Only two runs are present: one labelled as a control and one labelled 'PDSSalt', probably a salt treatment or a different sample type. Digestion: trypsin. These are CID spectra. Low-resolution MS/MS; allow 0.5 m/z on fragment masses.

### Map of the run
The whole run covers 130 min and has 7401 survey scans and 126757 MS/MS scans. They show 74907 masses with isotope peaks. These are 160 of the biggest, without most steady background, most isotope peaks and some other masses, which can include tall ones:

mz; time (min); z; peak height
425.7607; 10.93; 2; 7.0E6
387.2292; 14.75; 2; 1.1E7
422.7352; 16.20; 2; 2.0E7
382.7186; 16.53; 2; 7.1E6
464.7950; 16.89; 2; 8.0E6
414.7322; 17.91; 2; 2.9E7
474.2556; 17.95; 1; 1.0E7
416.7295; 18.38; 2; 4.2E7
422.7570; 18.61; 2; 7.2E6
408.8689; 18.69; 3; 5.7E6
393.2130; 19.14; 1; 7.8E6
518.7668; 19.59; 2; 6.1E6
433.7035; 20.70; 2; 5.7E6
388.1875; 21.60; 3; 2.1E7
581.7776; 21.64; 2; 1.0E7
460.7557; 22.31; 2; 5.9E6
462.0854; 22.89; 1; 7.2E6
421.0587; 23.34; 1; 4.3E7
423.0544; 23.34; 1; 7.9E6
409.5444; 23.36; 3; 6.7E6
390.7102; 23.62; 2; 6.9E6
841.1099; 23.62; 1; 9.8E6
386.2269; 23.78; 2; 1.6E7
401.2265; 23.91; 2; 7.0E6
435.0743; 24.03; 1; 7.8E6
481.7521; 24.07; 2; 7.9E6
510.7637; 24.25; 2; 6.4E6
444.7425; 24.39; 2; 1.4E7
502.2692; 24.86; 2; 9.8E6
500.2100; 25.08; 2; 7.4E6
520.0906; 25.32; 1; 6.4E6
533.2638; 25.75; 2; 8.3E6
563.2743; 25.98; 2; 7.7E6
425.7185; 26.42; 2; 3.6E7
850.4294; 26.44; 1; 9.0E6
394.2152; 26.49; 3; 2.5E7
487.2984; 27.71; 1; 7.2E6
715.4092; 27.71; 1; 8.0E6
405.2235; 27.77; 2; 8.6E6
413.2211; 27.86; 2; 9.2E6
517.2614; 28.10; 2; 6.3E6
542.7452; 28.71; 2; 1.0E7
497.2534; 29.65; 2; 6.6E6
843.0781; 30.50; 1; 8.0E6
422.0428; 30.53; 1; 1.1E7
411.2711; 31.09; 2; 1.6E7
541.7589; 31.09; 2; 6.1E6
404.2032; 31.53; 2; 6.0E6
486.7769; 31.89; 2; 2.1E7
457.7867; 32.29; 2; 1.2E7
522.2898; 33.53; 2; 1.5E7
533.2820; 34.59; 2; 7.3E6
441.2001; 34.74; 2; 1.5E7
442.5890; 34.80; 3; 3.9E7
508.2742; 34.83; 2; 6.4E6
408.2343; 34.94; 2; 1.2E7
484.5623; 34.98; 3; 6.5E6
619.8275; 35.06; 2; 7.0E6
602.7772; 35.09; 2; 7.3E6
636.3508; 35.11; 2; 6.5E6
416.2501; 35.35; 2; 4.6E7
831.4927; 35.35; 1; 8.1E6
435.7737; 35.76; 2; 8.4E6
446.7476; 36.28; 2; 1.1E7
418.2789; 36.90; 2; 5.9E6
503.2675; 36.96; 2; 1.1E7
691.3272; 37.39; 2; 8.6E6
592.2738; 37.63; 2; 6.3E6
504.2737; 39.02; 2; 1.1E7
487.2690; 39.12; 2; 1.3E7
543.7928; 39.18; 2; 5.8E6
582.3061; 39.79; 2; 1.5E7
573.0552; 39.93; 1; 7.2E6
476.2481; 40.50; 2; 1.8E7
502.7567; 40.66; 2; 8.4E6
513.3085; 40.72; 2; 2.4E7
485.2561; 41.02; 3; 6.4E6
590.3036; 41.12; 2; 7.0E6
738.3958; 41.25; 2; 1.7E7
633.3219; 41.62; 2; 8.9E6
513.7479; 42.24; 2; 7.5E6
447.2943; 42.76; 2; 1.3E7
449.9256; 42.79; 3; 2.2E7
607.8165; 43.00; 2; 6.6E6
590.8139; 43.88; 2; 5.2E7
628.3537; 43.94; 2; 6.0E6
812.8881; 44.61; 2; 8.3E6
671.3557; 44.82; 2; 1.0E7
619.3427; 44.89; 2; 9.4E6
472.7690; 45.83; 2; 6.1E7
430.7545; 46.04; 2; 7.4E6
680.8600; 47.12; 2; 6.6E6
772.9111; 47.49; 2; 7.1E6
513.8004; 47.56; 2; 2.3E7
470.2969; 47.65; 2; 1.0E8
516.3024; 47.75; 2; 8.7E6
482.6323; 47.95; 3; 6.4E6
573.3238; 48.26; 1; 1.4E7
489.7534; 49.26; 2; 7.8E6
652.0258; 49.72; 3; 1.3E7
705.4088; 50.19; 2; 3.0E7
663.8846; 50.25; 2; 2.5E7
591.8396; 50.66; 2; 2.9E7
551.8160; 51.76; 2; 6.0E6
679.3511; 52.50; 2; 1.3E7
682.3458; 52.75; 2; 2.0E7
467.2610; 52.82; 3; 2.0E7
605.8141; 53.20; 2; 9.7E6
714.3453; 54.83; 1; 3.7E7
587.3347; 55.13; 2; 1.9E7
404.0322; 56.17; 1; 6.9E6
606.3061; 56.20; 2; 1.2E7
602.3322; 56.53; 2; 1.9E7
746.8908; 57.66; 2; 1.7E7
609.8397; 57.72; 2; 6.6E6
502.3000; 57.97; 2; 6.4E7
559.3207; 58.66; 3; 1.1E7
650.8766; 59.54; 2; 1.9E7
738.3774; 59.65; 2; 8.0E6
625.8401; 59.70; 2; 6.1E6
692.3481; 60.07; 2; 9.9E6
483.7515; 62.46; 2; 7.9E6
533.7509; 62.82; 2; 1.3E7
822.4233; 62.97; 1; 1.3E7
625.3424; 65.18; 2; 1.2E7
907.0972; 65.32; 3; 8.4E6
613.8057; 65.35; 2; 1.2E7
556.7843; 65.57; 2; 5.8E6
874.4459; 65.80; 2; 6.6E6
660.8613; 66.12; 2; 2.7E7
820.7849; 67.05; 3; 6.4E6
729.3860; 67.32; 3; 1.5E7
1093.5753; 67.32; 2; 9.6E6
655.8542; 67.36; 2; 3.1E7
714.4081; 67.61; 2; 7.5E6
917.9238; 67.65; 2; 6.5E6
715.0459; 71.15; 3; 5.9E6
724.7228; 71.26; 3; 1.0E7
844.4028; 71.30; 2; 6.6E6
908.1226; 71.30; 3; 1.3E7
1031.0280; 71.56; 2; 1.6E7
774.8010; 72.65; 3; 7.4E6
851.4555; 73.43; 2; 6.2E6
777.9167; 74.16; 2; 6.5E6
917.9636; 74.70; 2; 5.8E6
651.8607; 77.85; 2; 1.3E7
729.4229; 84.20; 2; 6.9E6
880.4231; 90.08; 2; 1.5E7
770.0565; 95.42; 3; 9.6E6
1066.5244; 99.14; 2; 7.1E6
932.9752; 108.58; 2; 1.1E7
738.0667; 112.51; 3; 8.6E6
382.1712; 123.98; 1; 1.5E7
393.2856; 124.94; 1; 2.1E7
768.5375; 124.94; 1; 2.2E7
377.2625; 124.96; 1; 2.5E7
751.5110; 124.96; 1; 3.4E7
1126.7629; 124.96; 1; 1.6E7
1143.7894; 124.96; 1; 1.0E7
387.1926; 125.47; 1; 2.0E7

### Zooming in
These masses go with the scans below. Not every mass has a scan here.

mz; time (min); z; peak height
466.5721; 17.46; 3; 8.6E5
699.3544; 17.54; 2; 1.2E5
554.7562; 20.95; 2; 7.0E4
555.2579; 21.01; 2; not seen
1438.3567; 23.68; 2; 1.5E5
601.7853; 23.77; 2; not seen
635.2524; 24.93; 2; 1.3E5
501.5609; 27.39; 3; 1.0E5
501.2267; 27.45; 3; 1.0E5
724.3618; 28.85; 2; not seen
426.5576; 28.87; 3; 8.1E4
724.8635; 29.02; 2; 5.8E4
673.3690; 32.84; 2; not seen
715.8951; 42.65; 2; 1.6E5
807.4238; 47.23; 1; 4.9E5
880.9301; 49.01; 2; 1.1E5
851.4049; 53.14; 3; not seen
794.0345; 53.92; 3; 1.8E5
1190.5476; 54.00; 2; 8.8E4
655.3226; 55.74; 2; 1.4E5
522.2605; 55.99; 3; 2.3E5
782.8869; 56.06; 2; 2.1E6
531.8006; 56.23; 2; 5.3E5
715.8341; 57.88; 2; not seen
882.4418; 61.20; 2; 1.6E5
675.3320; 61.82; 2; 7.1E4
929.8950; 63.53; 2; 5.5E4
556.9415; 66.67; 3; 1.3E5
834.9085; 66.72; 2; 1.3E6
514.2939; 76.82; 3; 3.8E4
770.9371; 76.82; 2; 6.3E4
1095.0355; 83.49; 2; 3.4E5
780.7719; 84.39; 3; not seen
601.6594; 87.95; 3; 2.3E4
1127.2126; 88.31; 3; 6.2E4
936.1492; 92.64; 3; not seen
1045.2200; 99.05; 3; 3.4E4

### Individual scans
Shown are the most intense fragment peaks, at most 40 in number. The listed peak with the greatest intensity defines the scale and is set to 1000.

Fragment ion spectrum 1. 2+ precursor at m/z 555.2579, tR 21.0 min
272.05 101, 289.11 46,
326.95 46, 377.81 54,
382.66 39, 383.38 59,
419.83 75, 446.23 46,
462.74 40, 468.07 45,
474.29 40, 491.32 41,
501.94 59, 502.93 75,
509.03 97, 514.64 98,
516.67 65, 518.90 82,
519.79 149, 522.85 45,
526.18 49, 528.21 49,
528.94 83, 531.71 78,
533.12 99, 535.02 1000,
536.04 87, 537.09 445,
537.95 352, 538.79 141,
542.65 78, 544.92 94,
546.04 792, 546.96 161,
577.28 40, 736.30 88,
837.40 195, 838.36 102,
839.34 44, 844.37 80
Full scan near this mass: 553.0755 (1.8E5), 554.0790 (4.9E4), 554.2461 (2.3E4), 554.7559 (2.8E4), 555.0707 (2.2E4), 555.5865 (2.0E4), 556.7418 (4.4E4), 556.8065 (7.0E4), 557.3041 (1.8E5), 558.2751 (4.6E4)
Peptide matches:
* DGVTC(cam)STVNR isolated at M+1: low
Matched peaks: parent-18^2+ 546.04, y7 837.40, y7 isotope 838.36, b3 272.05, b5 533.12, y6 736.30, y2 289.11

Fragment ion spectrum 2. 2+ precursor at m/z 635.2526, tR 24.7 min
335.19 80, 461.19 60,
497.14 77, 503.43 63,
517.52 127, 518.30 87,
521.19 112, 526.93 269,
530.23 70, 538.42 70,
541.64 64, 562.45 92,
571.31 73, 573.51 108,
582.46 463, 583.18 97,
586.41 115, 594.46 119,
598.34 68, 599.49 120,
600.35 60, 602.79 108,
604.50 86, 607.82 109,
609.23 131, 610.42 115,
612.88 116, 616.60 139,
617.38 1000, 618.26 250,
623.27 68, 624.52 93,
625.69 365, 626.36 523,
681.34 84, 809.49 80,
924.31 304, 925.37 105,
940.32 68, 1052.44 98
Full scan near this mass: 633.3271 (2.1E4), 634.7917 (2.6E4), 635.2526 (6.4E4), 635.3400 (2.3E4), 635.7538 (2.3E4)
Peptide matches:
* GC(cam)QN(deam)GAC(cam)WTSK: very high
Matched peaks: parent-18^2+ 626.36, y8 924.31, y9^2+ 526.93, y4 521.19, y8 isotope 925.37, y9 1052.44, y5 681.34, y3 335.19, y7 809.49, b6-18 571.31, b4 461.19

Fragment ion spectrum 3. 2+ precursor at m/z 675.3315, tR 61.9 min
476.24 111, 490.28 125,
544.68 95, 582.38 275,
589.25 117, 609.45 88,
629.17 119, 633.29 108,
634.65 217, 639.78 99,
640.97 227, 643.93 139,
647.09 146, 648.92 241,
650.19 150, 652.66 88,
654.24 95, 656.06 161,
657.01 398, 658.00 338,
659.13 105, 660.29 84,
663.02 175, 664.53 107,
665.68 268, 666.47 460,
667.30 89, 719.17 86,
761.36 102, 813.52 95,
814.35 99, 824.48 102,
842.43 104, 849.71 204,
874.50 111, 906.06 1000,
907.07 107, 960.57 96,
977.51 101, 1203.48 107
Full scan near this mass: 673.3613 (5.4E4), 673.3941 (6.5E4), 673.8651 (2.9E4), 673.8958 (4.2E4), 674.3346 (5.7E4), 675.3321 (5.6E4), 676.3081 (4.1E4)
Peptide matches:
* DAWDTSVVSEIK: high
Matched peaks: parent-18^2+ 666.47, y10^2+ 582.38, b5 589.25, y4 476.24, b8 874.50, b11 1203.48, y7 761.36, y9 977.51, y9-17 960.57

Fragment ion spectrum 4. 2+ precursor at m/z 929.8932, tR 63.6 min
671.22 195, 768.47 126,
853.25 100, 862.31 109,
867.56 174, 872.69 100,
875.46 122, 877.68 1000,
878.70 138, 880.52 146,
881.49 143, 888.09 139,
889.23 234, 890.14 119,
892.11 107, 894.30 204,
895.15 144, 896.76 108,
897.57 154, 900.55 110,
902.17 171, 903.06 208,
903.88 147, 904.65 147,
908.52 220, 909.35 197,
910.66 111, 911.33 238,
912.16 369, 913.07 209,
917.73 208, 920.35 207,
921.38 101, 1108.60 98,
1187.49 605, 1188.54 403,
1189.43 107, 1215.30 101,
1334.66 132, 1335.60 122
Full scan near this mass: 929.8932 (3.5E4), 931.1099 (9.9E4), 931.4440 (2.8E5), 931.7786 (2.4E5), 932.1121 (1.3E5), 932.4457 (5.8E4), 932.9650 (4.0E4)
Peptide matches:
* C(cam)AEYFPC(cam)STYFEGVK isolated at M+1: low
Matched peaks: y10 1187.49, y10 isotope 1188.54, parent-18^2+ 920.35, b5 671.22, y11 1334.66, b6 768.47, y11 isotope 1335.60

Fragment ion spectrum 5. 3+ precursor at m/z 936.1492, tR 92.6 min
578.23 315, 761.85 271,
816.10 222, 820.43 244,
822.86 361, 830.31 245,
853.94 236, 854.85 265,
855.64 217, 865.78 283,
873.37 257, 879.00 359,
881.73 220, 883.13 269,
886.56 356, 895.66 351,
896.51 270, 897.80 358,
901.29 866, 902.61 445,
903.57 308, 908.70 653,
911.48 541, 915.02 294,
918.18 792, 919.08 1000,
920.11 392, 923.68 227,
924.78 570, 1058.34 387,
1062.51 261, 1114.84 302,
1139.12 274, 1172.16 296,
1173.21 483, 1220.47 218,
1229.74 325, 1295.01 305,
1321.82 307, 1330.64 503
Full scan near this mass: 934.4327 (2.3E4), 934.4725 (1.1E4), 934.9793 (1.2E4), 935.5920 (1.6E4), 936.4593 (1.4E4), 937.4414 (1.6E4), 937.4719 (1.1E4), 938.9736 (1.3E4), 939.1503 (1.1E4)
Peptide matches:
* VHLIYAN(deam)VTYDDILLLEELDNMAK: very low
* VHLIYANVTYDDILLLEELDNMAK isolated at M+1: very low
Deamidation and a 13C precursor both add about 1 Da.
Matched peaks under the best match: b8 911.48, b23^2+ 1330.64, y15^2+ 897.80, y5 578.23, b22^2+ 1295.01, y9 1062.51, b15^2+ 873.37, y7 820.43

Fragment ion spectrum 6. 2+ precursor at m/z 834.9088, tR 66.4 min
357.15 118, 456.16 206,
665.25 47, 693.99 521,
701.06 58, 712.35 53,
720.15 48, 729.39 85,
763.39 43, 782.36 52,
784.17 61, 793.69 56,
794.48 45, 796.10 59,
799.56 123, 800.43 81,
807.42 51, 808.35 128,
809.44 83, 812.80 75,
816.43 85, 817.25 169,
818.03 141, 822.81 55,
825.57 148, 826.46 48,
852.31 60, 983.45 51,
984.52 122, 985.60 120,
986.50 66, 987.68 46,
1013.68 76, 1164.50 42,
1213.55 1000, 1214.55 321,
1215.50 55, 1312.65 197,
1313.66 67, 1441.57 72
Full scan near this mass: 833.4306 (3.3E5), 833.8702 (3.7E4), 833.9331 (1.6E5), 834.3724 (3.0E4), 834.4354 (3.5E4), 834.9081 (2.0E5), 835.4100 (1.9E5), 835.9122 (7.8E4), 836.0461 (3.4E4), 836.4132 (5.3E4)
Peptide matches:
* NLEVPTYSFLEDNK: high
Matched peaks: y10 1213.55, y10 isotope 1214.55, b4 456.16, y11 1312.65, b7 817.25, parent-18^2+ 825.57, b3 357.15, y12 1441.57, y11 isotope 1313.66, y7 852.31, y12-18^2+ 712.35, b10 1164.50

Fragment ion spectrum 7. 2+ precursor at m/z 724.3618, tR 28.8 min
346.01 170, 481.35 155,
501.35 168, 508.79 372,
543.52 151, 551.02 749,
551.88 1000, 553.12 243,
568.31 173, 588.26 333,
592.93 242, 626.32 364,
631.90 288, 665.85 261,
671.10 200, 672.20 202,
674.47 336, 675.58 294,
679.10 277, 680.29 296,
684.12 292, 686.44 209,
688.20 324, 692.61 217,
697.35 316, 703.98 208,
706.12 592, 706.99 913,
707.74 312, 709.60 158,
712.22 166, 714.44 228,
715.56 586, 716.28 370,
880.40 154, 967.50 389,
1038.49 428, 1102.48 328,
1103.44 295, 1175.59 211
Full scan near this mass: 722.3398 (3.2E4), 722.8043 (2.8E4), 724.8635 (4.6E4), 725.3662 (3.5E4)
Peptide matches:
* NASHASLTDAAYVK: very high
Matched peaks: y5 or b6-17 551.02, parent-18^2+ 715.56, y10 1038.49, y9 967.50, y11^2+ 588.26, y12^2+ 631.90, y11 1175.59, b6 568.31, y8 880.40

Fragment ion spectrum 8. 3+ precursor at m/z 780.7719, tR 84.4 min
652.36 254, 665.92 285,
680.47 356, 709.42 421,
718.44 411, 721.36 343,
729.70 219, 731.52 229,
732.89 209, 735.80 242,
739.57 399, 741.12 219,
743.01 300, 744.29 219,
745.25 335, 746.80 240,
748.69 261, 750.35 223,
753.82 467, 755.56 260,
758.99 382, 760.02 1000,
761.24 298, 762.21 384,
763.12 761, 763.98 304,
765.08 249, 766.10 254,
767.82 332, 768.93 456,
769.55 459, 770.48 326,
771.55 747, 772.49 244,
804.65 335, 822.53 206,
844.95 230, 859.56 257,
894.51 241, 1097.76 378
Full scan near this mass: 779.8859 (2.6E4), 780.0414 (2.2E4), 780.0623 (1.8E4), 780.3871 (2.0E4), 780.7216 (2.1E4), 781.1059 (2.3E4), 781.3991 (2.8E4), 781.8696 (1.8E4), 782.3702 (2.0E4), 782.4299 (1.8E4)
Peptide matches:
* LLNVLVGLTSSPDTAQDVVSAIK: high
Matched peaks: y15^2+ 760.02, b7 or y14^2+ 709.42, b11 or b22^2+ 1097.76, y13^2+ 665.92, y8 859.56, b6 652.36, y18^2+ 894.51, y17^2+ 844.95, y7 731.52, b8 822.53

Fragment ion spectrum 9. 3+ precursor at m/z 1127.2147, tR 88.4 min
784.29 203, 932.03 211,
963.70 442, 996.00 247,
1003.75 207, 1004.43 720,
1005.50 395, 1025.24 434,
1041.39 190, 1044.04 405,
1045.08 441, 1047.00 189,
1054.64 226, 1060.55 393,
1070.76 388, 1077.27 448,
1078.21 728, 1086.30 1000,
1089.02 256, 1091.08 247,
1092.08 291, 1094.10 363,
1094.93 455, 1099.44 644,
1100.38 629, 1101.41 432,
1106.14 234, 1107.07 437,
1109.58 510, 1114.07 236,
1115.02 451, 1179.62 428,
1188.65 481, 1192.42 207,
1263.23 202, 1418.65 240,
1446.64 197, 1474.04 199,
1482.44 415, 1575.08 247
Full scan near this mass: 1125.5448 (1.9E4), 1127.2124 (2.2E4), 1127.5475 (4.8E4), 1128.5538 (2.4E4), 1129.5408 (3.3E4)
Peptide matches:
* ALEMAQVRPEDVDLVLFC(cam)TSTPDDLFGGAGR: high
Matched peaks: y10 1004.43, b21^2+ 1188.65, b19^2+ 1094.93, y18^2+ 963.70, b26^2+ 1482.44, b18^2+ 1044.04, y10 isotope 1005.50, y20^2+ 1070.76, b29^2+ 1575.08, y12 or y22^2+ 1192.42, b14^2+ 784.29

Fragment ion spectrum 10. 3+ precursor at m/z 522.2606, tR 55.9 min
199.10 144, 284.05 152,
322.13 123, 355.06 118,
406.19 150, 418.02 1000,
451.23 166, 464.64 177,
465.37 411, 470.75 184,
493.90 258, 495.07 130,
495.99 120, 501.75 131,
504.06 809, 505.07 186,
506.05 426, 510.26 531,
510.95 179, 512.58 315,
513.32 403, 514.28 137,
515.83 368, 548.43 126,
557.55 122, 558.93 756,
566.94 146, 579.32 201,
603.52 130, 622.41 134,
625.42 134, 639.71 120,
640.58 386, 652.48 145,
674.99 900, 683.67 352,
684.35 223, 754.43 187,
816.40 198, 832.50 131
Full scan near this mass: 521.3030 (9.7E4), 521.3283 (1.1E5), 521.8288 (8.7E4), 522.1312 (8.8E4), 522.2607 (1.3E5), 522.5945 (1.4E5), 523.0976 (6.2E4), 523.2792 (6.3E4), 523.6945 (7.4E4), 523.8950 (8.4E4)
Peptide matches:
* VVSEPIEMTQEFR: very high
Matched peaks: y10^2+ 640.58, y11^2+ 683.67, b9^2+ 493.90, y4 579.32, b7 754.43, y7^2+ 470.75, y3 451.23, y6^2+ 406.19, b2 199.10, b6 625.42, b11^2+ 622.41, y2 322.13

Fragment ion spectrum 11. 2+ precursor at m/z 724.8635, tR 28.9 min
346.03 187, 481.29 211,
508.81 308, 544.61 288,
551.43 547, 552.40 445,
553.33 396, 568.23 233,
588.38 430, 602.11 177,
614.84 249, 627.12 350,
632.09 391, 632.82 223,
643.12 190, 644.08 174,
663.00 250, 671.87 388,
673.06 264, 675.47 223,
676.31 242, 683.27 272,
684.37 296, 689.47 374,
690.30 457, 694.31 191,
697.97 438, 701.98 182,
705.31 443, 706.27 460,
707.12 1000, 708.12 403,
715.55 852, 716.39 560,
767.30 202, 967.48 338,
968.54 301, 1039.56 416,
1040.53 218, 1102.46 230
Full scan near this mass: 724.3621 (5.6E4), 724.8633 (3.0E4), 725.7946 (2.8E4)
Peptide matches:
* NASHASLTDAAYVK isolated at M+1: very high
Matched peaks: parent-18^2+ 715.55, y5 551.43, y11^2+ 588.38, b11 1039.56, y12^2+ 632.09, y9 967.48, b6 568.23, b11 isotope 1040.53, b5 481.29, y7 767.30, b12^2+ 602.11

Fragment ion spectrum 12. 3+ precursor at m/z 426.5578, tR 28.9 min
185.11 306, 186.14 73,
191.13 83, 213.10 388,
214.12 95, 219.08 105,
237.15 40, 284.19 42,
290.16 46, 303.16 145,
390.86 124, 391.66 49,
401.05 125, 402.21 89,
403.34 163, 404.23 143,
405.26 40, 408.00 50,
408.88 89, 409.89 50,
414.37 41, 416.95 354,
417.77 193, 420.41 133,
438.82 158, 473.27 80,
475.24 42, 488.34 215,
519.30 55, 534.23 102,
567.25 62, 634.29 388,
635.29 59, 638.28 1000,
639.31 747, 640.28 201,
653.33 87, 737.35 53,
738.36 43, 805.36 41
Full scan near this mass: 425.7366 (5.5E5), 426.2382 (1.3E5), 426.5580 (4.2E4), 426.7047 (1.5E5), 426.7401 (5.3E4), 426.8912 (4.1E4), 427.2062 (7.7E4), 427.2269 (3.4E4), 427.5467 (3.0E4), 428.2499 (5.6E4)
Peptide matches:
* RLEDAGYAVGAR: low
Matched peaks: b9^2+ 488.34, b7^2+ 403.34, b8^2+ 438.82, y3 303.16, y5 473.27, b5-18 567.25, b7 805.36, y5^2+ 237.15

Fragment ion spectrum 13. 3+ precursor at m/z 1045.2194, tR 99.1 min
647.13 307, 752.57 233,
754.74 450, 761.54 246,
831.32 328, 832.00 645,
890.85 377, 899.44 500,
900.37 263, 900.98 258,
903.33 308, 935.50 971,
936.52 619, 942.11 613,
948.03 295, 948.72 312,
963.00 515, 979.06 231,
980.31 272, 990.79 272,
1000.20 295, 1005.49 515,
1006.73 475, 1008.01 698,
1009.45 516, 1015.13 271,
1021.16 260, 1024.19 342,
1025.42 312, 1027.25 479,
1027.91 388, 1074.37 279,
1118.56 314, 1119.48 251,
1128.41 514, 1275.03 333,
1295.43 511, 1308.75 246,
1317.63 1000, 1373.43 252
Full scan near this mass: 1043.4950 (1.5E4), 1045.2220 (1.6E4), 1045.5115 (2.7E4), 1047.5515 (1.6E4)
Peptide matches:
* TEDVVAYNIIPLDSLSTTNLIVNFPEVR isolated at M+1: low
Matched peaks: b24^2+ 1317.63, y18^2+ 1008.01, b9 1005.49, y23^2+ 1295.43, b19^2+ 1024.19, b10 1118.56, y16^2+ 903.33, y5 647.13, b19-18^2+ 1015.13, b10 isotope 1119.48, y6 761.54

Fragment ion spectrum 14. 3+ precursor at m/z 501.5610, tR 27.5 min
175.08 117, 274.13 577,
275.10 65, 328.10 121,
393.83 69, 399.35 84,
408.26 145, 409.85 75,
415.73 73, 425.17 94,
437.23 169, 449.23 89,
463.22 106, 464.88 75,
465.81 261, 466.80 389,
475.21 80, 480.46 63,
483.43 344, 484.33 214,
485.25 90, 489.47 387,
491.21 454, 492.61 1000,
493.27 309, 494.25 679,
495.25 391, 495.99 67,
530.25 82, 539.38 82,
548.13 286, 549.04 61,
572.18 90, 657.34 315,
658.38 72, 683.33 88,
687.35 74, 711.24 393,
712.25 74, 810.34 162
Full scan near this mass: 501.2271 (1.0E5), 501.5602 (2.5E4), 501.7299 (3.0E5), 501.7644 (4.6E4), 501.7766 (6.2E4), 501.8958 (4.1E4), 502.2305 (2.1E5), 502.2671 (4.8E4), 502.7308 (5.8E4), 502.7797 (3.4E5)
Peptide matches:
* GRPSGTDGSDFSYR isolated at M+1: moderate
Matched peaks: b10^2+ 465.81, b5-18 437.23, b9^2+ 408.26, y1 175.08, y3 425.17, y4 572.18, b9-18^2+ 399.35, b11-18^2+ 530.25, b11^2+ 539.38, y8-18^2+ 464.88, y5 687.35

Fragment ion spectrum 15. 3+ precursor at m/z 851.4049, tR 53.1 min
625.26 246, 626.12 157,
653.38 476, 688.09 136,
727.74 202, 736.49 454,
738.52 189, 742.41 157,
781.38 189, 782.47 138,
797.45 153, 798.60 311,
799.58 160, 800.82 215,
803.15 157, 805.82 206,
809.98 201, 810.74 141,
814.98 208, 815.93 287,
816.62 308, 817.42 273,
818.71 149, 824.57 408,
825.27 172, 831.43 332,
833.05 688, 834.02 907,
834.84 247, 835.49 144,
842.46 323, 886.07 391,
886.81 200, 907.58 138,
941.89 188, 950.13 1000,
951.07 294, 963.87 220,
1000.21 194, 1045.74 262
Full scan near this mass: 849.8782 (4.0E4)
Peptide matches:
* LAQQLVQAGC(cam)QQQC(cam)AEIYSEAR isolated at M+1: low
Matched peaks: y16^2+ 950.13, b15-18^2+ 834.02, b6 653.38, y15^2+ 886.07, b14-18^2+ 798.60, b18^2+ 1045.74, y5 625.26, b17^2+ 963.87, y6 738.52, b7 781.38, b8-17 835.49, b16^2+ 907.58

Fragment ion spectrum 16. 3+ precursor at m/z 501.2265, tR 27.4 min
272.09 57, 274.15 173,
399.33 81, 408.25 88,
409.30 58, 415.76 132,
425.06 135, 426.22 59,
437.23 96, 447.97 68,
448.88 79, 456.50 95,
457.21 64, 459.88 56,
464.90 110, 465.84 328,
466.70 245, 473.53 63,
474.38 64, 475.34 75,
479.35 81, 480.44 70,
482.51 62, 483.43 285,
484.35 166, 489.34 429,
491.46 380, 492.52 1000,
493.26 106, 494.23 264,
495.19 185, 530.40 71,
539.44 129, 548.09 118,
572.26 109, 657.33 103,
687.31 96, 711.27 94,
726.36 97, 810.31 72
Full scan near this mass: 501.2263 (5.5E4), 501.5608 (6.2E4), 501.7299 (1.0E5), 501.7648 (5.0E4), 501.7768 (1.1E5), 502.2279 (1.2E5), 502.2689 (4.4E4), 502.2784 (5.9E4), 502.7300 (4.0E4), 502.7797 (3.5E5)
Peptide matches:
* GRPSGTDGSDFSYR: high
Matched peaks: b10^2+ 465.84, y3 425.06, b11^2+ 539.44, y4 572.26, b5-18 437.23, y5 687.31, b9^2+ or y3-17 408.25, b9-18^2+ 399.33, b11-18^2+ 530.40

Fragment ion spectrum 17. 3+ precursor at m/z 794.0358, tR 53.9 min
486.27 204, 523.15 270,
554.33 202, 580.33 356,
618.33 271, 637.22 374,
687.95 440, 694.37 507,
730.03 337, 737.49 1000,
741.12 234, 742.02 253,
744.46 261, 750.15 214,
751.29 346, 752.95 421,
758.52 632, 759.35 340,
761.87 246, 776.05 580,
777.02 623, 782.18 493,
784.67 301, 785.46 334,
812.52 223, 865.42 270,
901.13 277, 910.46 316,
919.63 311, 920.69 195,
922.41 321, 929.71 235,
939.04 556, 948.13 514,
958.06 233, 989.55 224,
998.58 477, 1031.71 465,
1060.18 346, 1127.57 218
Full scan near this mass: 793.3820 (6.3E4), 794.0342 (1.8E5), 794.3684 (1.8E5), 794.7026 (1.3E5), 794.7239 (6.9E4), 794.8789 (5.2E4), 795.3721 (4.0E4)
Peptide matches:
* AVDVTGPDGSFVQGGAGGGGGGGGFGSR: very high
Matched peaks: b17^2+ 758.52, y23^2+ 948.13, y8 694.37, y24^2+ 998.58, b25^2+ 1031.71, y7 637.22, y6 580.33, y9 751.29, b26^2+ 1060.18, b16^2+ 730.03, y12 922.41, y22^2+ 919.63, y19^2+ 784.67, b22^2+ 901.13, y16^2+ 618.33, y5 523.15, y11 865.42, b23^2+ 929.71, b24^2+ 958.06, y24-18^2+ 989.55, b9 812.52, b12-18 1127.57, b5 486.27, y15^2+ 554.33

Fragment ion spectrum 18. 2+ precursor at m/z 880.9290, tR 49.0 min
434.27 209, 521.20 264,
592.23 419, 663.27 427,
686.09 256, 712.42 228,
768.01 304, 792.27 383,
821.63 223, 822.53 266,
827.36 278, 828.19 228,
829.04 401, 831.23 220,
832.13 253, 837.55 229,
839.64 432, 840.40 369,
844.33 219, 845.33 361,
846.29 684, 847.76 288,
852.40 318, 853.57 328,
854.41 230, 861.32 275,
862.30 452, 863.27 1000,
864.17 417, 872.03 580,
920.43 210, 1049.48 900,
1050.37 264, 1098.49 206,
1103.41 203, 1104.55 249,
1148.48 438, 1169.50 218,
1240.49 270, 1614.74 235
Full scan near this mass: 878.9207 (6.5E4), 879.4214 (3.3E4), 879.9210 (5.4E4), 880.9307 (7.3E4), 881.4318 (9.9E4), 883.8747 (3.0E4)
Peptide matches:
* LLEEQVEQEAASSAEK: very high
Matched peaks: y10 1049.48, parent-18^2+ 872.03, y11 1148.48, y7 663.27, y6 592.23, y8 792.27, y14^2+ 768.01, b11 1240.49, y5 521.20, y10 isotope 1050.37, b15 1614.74, b6 712.42, b10 1169.50, y9 920.43, y4 434.27, b9 1098.49

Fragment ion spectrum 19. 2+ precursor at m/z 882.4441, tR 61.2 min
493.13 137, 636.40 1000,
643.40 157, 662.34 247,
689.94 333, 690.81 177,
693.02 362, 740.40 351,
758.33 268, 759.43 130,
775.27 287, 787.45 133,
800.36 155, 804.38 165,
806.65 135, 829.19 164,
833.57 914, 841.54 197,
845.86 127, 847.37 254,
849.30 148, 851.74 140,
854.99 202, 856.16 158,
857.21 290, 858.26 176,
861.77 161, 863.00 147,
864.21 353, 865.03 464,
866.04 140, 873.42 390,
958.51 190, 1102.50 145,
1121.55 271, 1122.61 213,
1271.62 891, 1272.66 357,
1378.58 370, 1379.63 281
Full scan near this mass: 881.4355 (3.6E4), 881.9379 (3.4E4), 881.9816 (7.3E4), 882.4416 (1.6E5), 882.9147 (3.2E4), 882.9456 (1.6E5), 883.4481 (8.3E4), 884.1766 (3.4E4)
Peptide matches:
* QNEVGDMVDLYVPRK isolated at M+1: low
Matched peaks: y6 775.27, y6-17 758.33, y5 662.34, b6 643.40, y9-18 1102.50, y6-17 isotope 759.43

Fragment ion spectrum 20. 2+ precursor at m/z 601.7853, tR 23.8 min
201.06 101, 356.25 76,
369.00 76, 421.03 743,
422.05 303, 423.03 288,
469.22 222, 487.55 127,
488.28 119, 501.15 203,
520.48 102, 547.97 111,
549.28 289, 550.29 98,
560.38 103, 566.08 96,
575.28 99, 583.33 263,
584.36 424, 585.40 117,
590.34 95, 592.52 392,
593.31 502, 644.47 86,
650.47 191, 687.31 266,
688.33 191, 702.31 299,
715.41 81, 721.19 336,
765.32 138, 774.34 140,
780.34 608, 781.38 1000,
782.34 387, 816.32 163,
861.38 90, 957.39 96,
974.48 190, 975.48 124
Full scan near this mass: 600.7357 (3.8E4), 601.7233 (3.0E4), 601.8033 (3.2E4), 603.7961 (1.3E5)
Peptide matches:
* DISANPTDQNK: high
Matched peaks: parent-18^2+ 592.52, y6 702.31, b5 501.15, y9 974.48, y7 816.32, y9 isotope 975.48, a2 201.06, y9-17 957.39, b4-18 369.00

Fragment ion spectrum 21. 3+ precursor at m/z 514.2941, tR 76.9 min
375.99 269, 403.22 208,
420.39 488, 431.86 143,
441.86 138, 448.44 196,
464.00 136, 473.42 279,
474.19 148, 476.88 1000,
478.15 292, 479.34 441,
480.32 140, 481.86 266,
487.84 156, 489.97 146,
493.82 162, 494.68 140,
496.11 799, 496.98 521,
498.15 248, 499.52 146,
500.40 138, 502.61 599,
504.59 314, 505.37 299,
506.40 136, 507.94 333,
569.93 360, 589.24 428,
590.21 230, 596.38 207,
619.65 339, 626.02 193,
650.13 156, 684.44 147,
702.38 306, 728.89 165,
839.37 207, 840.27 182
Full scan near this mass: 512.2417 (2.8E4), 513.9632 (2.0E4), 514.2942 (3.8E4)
Peptide matches:
* LQLAGLTAAIDAVER: high
Matched peaks: b10^2+ 476.88, b9^2+ 420.39, y5 589.24, b12^2+ 569.93, b13^2+ 619.65, y6 702.38, y9^2+ 473.42, y3 403.22, b6 596.38

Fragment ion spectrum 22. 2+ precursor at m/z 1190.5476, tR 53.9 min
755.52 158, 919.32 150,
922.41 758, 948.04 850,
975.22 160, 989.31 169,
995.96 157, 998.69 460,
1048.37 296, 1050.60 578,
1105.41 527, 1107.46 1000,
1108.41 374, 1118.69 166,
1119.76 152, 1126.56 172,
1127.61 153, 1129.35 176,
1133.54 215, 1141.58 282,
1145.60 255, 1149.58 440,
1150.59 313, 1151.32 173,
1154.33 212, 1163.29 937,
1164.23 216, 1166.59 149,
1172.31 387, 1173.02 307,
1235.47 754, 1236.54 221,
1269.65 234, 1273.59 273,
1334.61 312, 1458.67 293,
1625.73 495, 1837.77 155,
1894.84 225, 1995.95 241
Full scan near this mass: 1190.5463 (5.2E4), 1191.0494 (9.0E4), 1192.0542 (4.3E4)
Same neutral mass as scan 17, at another charge and at about the same time. The peaks in common include that scan's y12, y22^2+, y23^2+ and y24^2+.
Peptide matches:
* AVDVTGPDGSFVQGGAGGGGGGGGFGSR: high
Matched peaks: y15 1107.46, y23^2+ 948.04, y12 922.41, y16 1235.47, y14 1050.60, y26^2+ 1105.41, y20 1625.73, y24^2+ 998.69, y15 isotope 1108.41, y17 1334.61, y25^2+ 1048.37, b16 1458.67, b13 1273.59, b12 1145.60, y24 1995.95, y23 1894.84, y16 isotope 1236.54, b8 755.52, y22 1837.77, y22^2+ 919.32

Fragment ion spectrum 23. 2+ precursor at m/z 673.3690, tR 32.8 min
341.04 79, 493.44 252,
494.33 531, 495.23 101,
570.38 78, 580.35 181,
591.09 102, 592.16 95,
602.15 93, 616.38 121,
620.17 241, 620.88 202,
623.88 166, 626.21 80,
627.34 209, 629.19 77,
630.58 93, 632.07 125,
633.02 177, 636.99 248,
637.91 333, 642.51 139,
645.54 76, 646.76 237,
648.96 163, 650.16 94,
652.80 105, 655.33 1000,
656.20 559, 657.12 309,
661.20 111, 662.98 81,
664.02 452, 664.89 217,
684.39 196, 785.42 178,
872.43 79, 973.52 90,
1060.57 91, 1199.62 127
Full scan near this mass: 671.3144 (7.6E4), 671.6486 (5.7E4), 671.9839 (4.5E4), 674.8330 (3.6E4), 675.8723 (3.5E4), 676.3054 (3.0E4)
Peptide matches:
* VSVSTSTGGPQVVK: very high
Matched peaks: parent-18^2+ 664.02, y6 627.34, y7 684.39, y12^2+ 580.35, y8 785.42, y13^2+ 623.88, b13 1199.62, y11 1060.57, y10 973.52, y9 872.43, y5 570.38

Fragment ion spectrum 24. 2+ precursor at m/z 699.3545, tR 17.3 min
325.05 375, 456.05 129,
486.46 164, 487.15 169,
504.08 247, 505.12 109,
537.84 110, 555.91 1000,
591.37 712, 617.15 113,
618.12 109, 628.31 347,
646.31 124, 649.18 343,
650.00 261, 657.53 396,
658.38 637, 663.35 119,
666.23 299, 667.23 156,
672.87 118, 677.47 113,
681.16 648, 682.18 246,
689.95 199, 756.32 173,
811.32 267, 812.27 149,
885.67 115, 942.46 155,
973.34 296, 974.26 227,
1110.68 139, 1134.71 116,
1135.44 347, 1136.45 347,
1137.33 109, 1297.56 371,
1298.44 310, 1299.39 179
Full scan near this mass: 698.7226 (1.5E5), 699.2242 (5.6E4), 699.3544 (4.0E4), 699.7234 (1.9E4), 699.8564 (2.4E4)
Peptide matches:
* SEAPAGEKPEQVR: high
Matched peaks: y10^2+ 555.91, y11^2+ 591.37, y5 628.31, y6 756.32, y8 942.46, y10 1110.68, b5 456.05, y7 885.67

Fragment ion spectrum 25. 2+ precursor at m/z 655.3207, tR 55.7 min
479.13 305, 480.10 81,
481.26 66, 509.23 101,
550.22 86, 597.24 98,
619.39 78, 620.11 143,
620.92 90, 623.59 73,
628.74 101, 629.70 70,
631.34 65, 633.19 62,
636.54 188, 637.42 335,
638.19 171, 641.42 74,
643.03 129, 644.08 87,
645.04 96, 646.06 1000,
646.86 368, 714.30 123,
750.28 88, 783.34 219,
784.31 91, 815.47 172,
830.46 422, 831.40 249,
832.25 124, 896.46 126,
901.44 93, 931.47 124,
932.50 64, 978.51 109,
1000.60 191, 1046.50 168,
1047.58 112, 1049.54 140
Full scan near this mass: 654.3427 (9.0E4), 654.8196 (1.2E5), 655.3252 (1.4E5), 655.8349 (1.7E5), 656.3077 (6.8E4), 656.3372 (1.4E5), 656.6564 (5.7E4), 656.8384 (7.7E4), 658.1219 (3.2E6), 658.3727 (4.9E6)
Peptide matches:
* DFDTPSDASLLK isolated at M+1: very high
Matched peaks: parent-18^2+ 646.06, y8 830.46, b4 479.13, y8 isotope 831.40, y10 1046.50, b10 1049.54, y9 931.47, y10 isotope 1047.58, y11^2+ 597.24, a7 750.28, b4 isotope 480.10, y9 isotope 932.50

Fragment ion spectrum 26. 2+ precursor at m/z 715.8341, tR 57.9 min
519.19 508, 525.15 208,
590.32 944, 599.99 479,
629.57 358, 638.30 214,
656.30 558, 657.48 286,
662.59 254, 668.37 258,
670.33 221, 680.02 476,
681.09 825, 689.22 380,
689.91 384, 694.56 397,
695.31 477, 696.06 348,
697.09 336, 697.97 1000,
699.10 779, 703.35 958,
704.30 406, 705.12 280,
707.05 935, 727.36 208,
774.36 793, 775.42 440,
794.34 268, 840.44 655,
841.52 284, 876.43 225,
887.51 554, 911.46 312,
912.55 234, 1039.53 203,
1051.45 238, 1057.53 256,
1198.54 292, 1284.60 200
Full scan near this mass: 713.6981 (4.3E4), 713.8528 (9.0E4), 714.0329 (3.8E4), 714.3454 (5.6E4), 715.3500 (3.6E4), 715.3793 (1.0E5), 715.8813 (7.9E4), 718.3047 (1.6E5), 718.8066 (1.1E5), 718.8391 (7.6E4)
Peptide matches:
* TMFEQVDSAFQK: high
Matched peaks: parent-18^2+ 707.05, y10^2+ 599.99, y6 695.31, y10 1198.54, y7 794.34, y9 1051.45, b11 1284.60

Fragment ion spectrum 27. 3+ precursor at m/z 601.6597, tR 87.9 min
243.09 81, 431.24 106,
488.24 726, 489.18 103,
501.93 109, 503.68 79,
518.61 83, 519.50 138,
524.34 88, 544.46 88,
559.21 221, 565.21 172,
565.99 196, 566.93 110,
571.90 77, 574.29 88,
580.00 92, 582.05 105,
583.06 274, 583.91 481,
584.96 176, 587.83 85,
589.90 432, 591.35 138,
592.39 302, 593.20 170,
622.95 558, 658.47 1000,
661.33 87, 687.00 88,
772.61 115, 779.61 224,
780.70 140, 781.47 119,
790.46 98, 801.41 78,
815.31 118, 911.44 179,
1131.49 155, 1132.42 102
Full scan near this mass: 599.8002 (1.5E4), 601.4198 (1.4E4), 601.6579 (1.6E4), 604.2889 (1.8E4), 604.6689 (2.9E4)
Peptide matches:
* LEYLAAEVLELAGNAAR: very high
Matched peaks: b12^2+ 658.47, y5 488.24, b11^2+ 622.95, b15^2+ 779.61, y6 559.21, b10 1131.49, b16^2+ 815.31, b9^2+ 501.93, y4 431.24, y5 isotope 489.18, b10 isotope 1132.42, b7 790.46, b13^2+ 687.00, b6 661.33, b2 243.09, y8 801.41, y11^2+ 571.90

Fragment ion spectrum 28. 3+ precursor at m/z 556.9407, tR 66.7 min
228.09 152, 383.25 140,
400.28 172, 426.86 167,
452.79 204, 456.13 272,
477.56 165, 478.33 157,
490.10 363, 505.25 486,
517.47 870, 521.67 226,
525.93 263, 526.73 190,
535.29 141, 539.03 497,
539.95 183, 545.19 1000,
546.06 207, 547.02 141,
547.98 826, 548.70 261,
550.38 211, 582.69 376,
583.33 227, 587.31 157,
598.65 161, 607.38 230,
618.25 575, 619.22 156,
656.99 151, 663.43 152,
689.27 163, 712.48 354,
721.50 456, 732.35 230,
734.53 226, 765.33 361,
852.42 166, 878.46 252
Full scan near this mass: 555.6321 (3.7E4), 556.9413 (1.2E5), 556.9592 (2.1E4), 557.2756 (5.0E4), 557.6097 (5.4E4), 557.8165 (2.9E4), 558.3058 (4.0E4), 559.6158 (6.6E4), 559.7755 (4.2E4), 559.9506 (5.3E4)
Peptide matches:
* NLEVPTYSFLEDNK: very high
Matched peaks: b9-18^2+ 517.47, y5 618.25, y4 505.25, y12^2+ 721.50, b10^2+ 582.69, y6 765.33, b4 456.13, y10^2+ 607.38, b8^2+ 452.79, b7-18^2+ 400.28, y7^2+ 426.86, y7 852.42, y5 isotope 619.22, b2 228.09, y11^2+ 656.99, b5-18 535.29, y6^2+ 383.25

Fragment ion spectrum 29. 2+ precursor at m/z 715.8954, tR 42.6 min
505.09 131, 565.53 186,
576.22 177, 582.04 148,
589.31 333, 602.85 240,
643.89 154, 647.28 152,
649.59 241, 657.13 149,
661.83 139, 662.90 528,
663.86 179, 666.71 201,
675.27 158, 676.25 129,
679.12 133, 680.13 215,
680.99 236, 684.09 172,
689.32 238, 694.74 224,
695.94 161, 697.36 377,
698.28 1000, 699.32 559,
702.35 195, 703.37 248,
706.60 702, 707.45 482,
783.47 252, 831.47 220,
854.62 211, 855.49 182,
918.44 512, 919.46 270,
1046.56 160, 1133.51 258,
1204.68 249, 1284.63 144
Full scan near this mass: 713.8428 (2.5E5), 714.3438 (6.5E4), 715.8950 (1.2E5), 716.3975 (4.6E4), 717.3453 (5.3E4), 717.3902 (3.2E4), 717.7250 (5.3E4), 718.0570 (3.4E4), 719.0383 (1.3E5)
Peptide matches:
* LLASQSEINSLQK: very high
Matched peaks: parent-18^2+ 706.60, y8 918.44, y5 589.31, y8 isotope 919.46, y10 1133.51, y11 1204.68, y11^2+ 602.85, y7 831.47, y6 702.35, y9 1046.56, b12 1284.63

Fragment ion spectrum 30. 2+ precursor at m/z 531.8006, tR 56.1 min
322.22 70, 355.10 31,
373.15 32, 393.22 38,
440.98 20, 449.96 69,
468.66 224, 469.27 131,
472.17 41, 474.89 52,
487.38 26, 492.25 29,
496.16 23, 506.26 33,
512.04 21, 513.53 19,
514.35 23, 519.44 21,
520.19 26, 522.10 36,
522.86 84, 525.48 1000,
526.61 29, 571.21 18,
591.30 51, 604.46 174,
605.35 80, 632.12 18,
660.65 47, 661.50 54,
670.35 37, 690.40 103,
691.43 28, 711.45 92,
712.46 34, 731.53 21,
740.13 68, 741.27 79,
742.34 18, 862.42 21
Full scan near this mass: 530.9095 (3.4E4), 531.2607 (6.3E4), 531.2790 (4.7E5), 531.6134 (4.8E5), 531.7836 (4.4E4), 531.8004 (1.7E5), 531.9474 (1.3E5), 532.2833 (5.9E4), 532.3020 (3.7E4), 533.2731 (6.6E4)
Peptide matches:
* DASVVVVAFR: very high
Matched peaks: y6 690.40, parent-18^2+ 522.86, y2 322.22, y5 591.30, b5 472.17, y3 393.22, b7 670.35, b4 373.15, b4-18 355.10, y4 492.25, y6 isotope 691.43, b6 571.21

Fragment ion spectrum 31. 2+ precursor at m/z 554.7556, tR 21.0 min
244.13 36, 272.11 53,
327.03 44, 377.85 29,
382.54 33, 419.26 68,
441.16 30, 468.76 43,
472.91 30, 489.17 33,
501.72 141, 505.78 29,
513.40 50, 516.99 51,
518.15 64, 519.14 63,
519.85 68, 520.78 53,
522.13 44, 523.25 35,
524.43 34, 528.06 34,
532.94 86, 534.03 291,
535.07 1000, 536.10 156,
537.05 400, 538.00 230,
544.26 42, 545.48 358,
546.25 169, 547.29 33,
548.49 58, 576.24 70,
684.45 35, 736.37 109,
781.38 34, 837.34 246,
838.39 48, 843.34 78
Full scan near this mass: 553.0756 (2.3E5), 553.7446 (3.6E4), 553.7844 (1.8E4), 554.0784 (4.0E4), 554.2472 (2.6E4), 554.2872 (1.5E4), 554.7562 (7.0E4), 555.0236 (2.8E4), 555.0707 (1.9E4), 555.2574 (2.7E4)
Peptide matches:
* DGVTC(cam)STVNR: very high
Matched peaks: parent-18^2+ 545.48, y7 837.34, y6 736.37, y5 576.24, y7^2+ 419.26, y7 isotope 838.39, y8^2+ 468.76, a3 244.13, y4 489.17

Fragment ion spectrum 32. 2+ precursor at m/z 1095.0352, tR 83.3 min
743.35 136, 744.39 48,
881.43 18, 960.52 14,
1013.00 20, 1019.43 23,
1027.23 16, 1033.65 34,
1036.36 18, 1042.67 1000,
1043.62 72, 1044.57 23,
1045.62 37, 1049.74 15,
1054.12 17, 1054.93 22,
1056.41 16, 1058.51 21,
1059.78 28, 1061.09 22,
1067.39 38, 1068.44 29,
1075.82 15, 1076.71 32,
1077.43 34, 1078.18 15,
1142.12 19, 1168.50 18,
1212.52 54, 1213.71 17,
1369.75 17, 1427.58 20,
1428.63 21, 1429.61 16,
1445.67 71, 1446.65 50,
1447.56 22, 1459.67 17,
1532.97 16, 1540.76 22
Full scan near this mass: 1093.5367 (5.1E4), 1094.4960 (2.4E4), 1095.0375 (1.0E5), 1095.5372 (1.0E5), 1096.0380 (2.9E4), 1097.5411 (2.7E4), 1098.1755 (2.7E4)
Peptide matches:
* SLADLMQESNQEVPAWLTR isolated at M+1: very low
* SIADLMQESNQEVPAWLTR isolated at M+1: very low
Mass alone cannot separate the I and L versions.
Matched peaks under the best match: y6 743.35, b13 1445.67, b13 isotope 1446.65, y6 isotope 744.39, y13-17 1540.76, b13-17 1428.63

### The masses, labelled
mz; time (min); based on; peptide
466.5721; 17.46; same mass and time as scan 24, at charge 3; SEAPAGEKPEQVR
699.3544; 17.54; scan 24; SEAPAGEKPEQVR
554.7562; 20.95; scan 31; DGVTC(cam)STVNR
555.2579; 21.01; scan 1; DGVTC(cam)STVNR isolated at M+1 (uncertain)
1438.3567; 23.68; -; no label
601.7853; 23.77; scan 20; DISANPTDQNK
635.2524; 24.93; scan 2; GC(cam)QN(deam)GAC(cam)WTSK
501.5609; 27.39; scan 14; GRPSGTDGSDFSYR isolated at M+1 (uncertain)
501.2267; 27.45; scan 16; GRPSGTDGSDFSYR
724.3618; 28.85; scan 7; NASHASLTDAAYVK
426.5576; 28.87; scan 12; RLEDAGYAVGAR (uncertain)
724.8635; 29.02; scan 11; NASHASLTDAAYVK isolated at M+1
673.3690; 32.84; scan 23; VSVSTSTGGPQVVK
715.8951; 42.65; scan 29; LLASQSEINSLQK
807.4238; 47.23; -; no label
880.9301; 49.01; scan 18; LLEEQVEQEAASSAEK
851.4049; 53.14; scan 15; LAQQLVQAGC(cam)QQQC(cam)AEIYSEAR isolated at M+1 (uncertain)
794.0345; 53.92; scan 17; AVDVTGPDGSFVQGGAGGGGGGGGFGSR
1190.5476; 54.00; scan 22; AVDVTGPDGSFVQGGAGGGGGGGGFGSR
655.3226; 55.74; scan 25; DFDTPSDASLLK isolated at M+1
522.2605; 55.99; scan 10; VVSEPIEMTQEFR
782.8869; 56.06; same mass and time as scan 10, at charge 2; VVSEPIEMTQEFR
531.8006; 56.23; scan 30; DASVVVVAFR
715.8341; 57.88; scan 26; TMFEQVDSAFQK
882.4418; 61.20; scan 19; QNEVGDMVDLYVPRK isolated at M+1 (uncertain)
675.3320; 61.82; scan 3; DAWDTSVVSEIK
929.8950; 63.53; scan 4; C(cam)AEYFPC(cam)STYFEGVK isolated at M+1 (only a guess)
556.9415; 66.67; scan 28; NLEVPTYSFLEDNK
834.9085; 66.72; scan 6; NLEVPTYSFLEDNK
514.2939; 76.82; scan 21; LQLAGLTAAIDAVER
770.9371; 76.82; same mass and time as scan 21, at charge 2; LQLAGLTAAIDAVER
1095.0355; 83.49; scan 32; SLADLMQESNQEVPAWLTR isolated at M+1 (only a guess)
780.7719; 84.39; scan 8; LLNVLVGLTSSPDTAQDVVSAIK
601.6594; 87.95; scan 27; LEYLAAEVLELAGNAAR
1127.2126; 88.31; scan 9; ALEMAQVRPEDVDLVLFC(cam)TSTPDDLFGGAGR
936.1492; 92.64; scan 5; VHLIYAN(deam)VTYDDILLLEELDNMAK (only a guess)
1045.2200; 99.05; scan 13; TEDVVAYNIIPLDSLSTTNLIVNFPEVR isolated at M+1 (uncertain)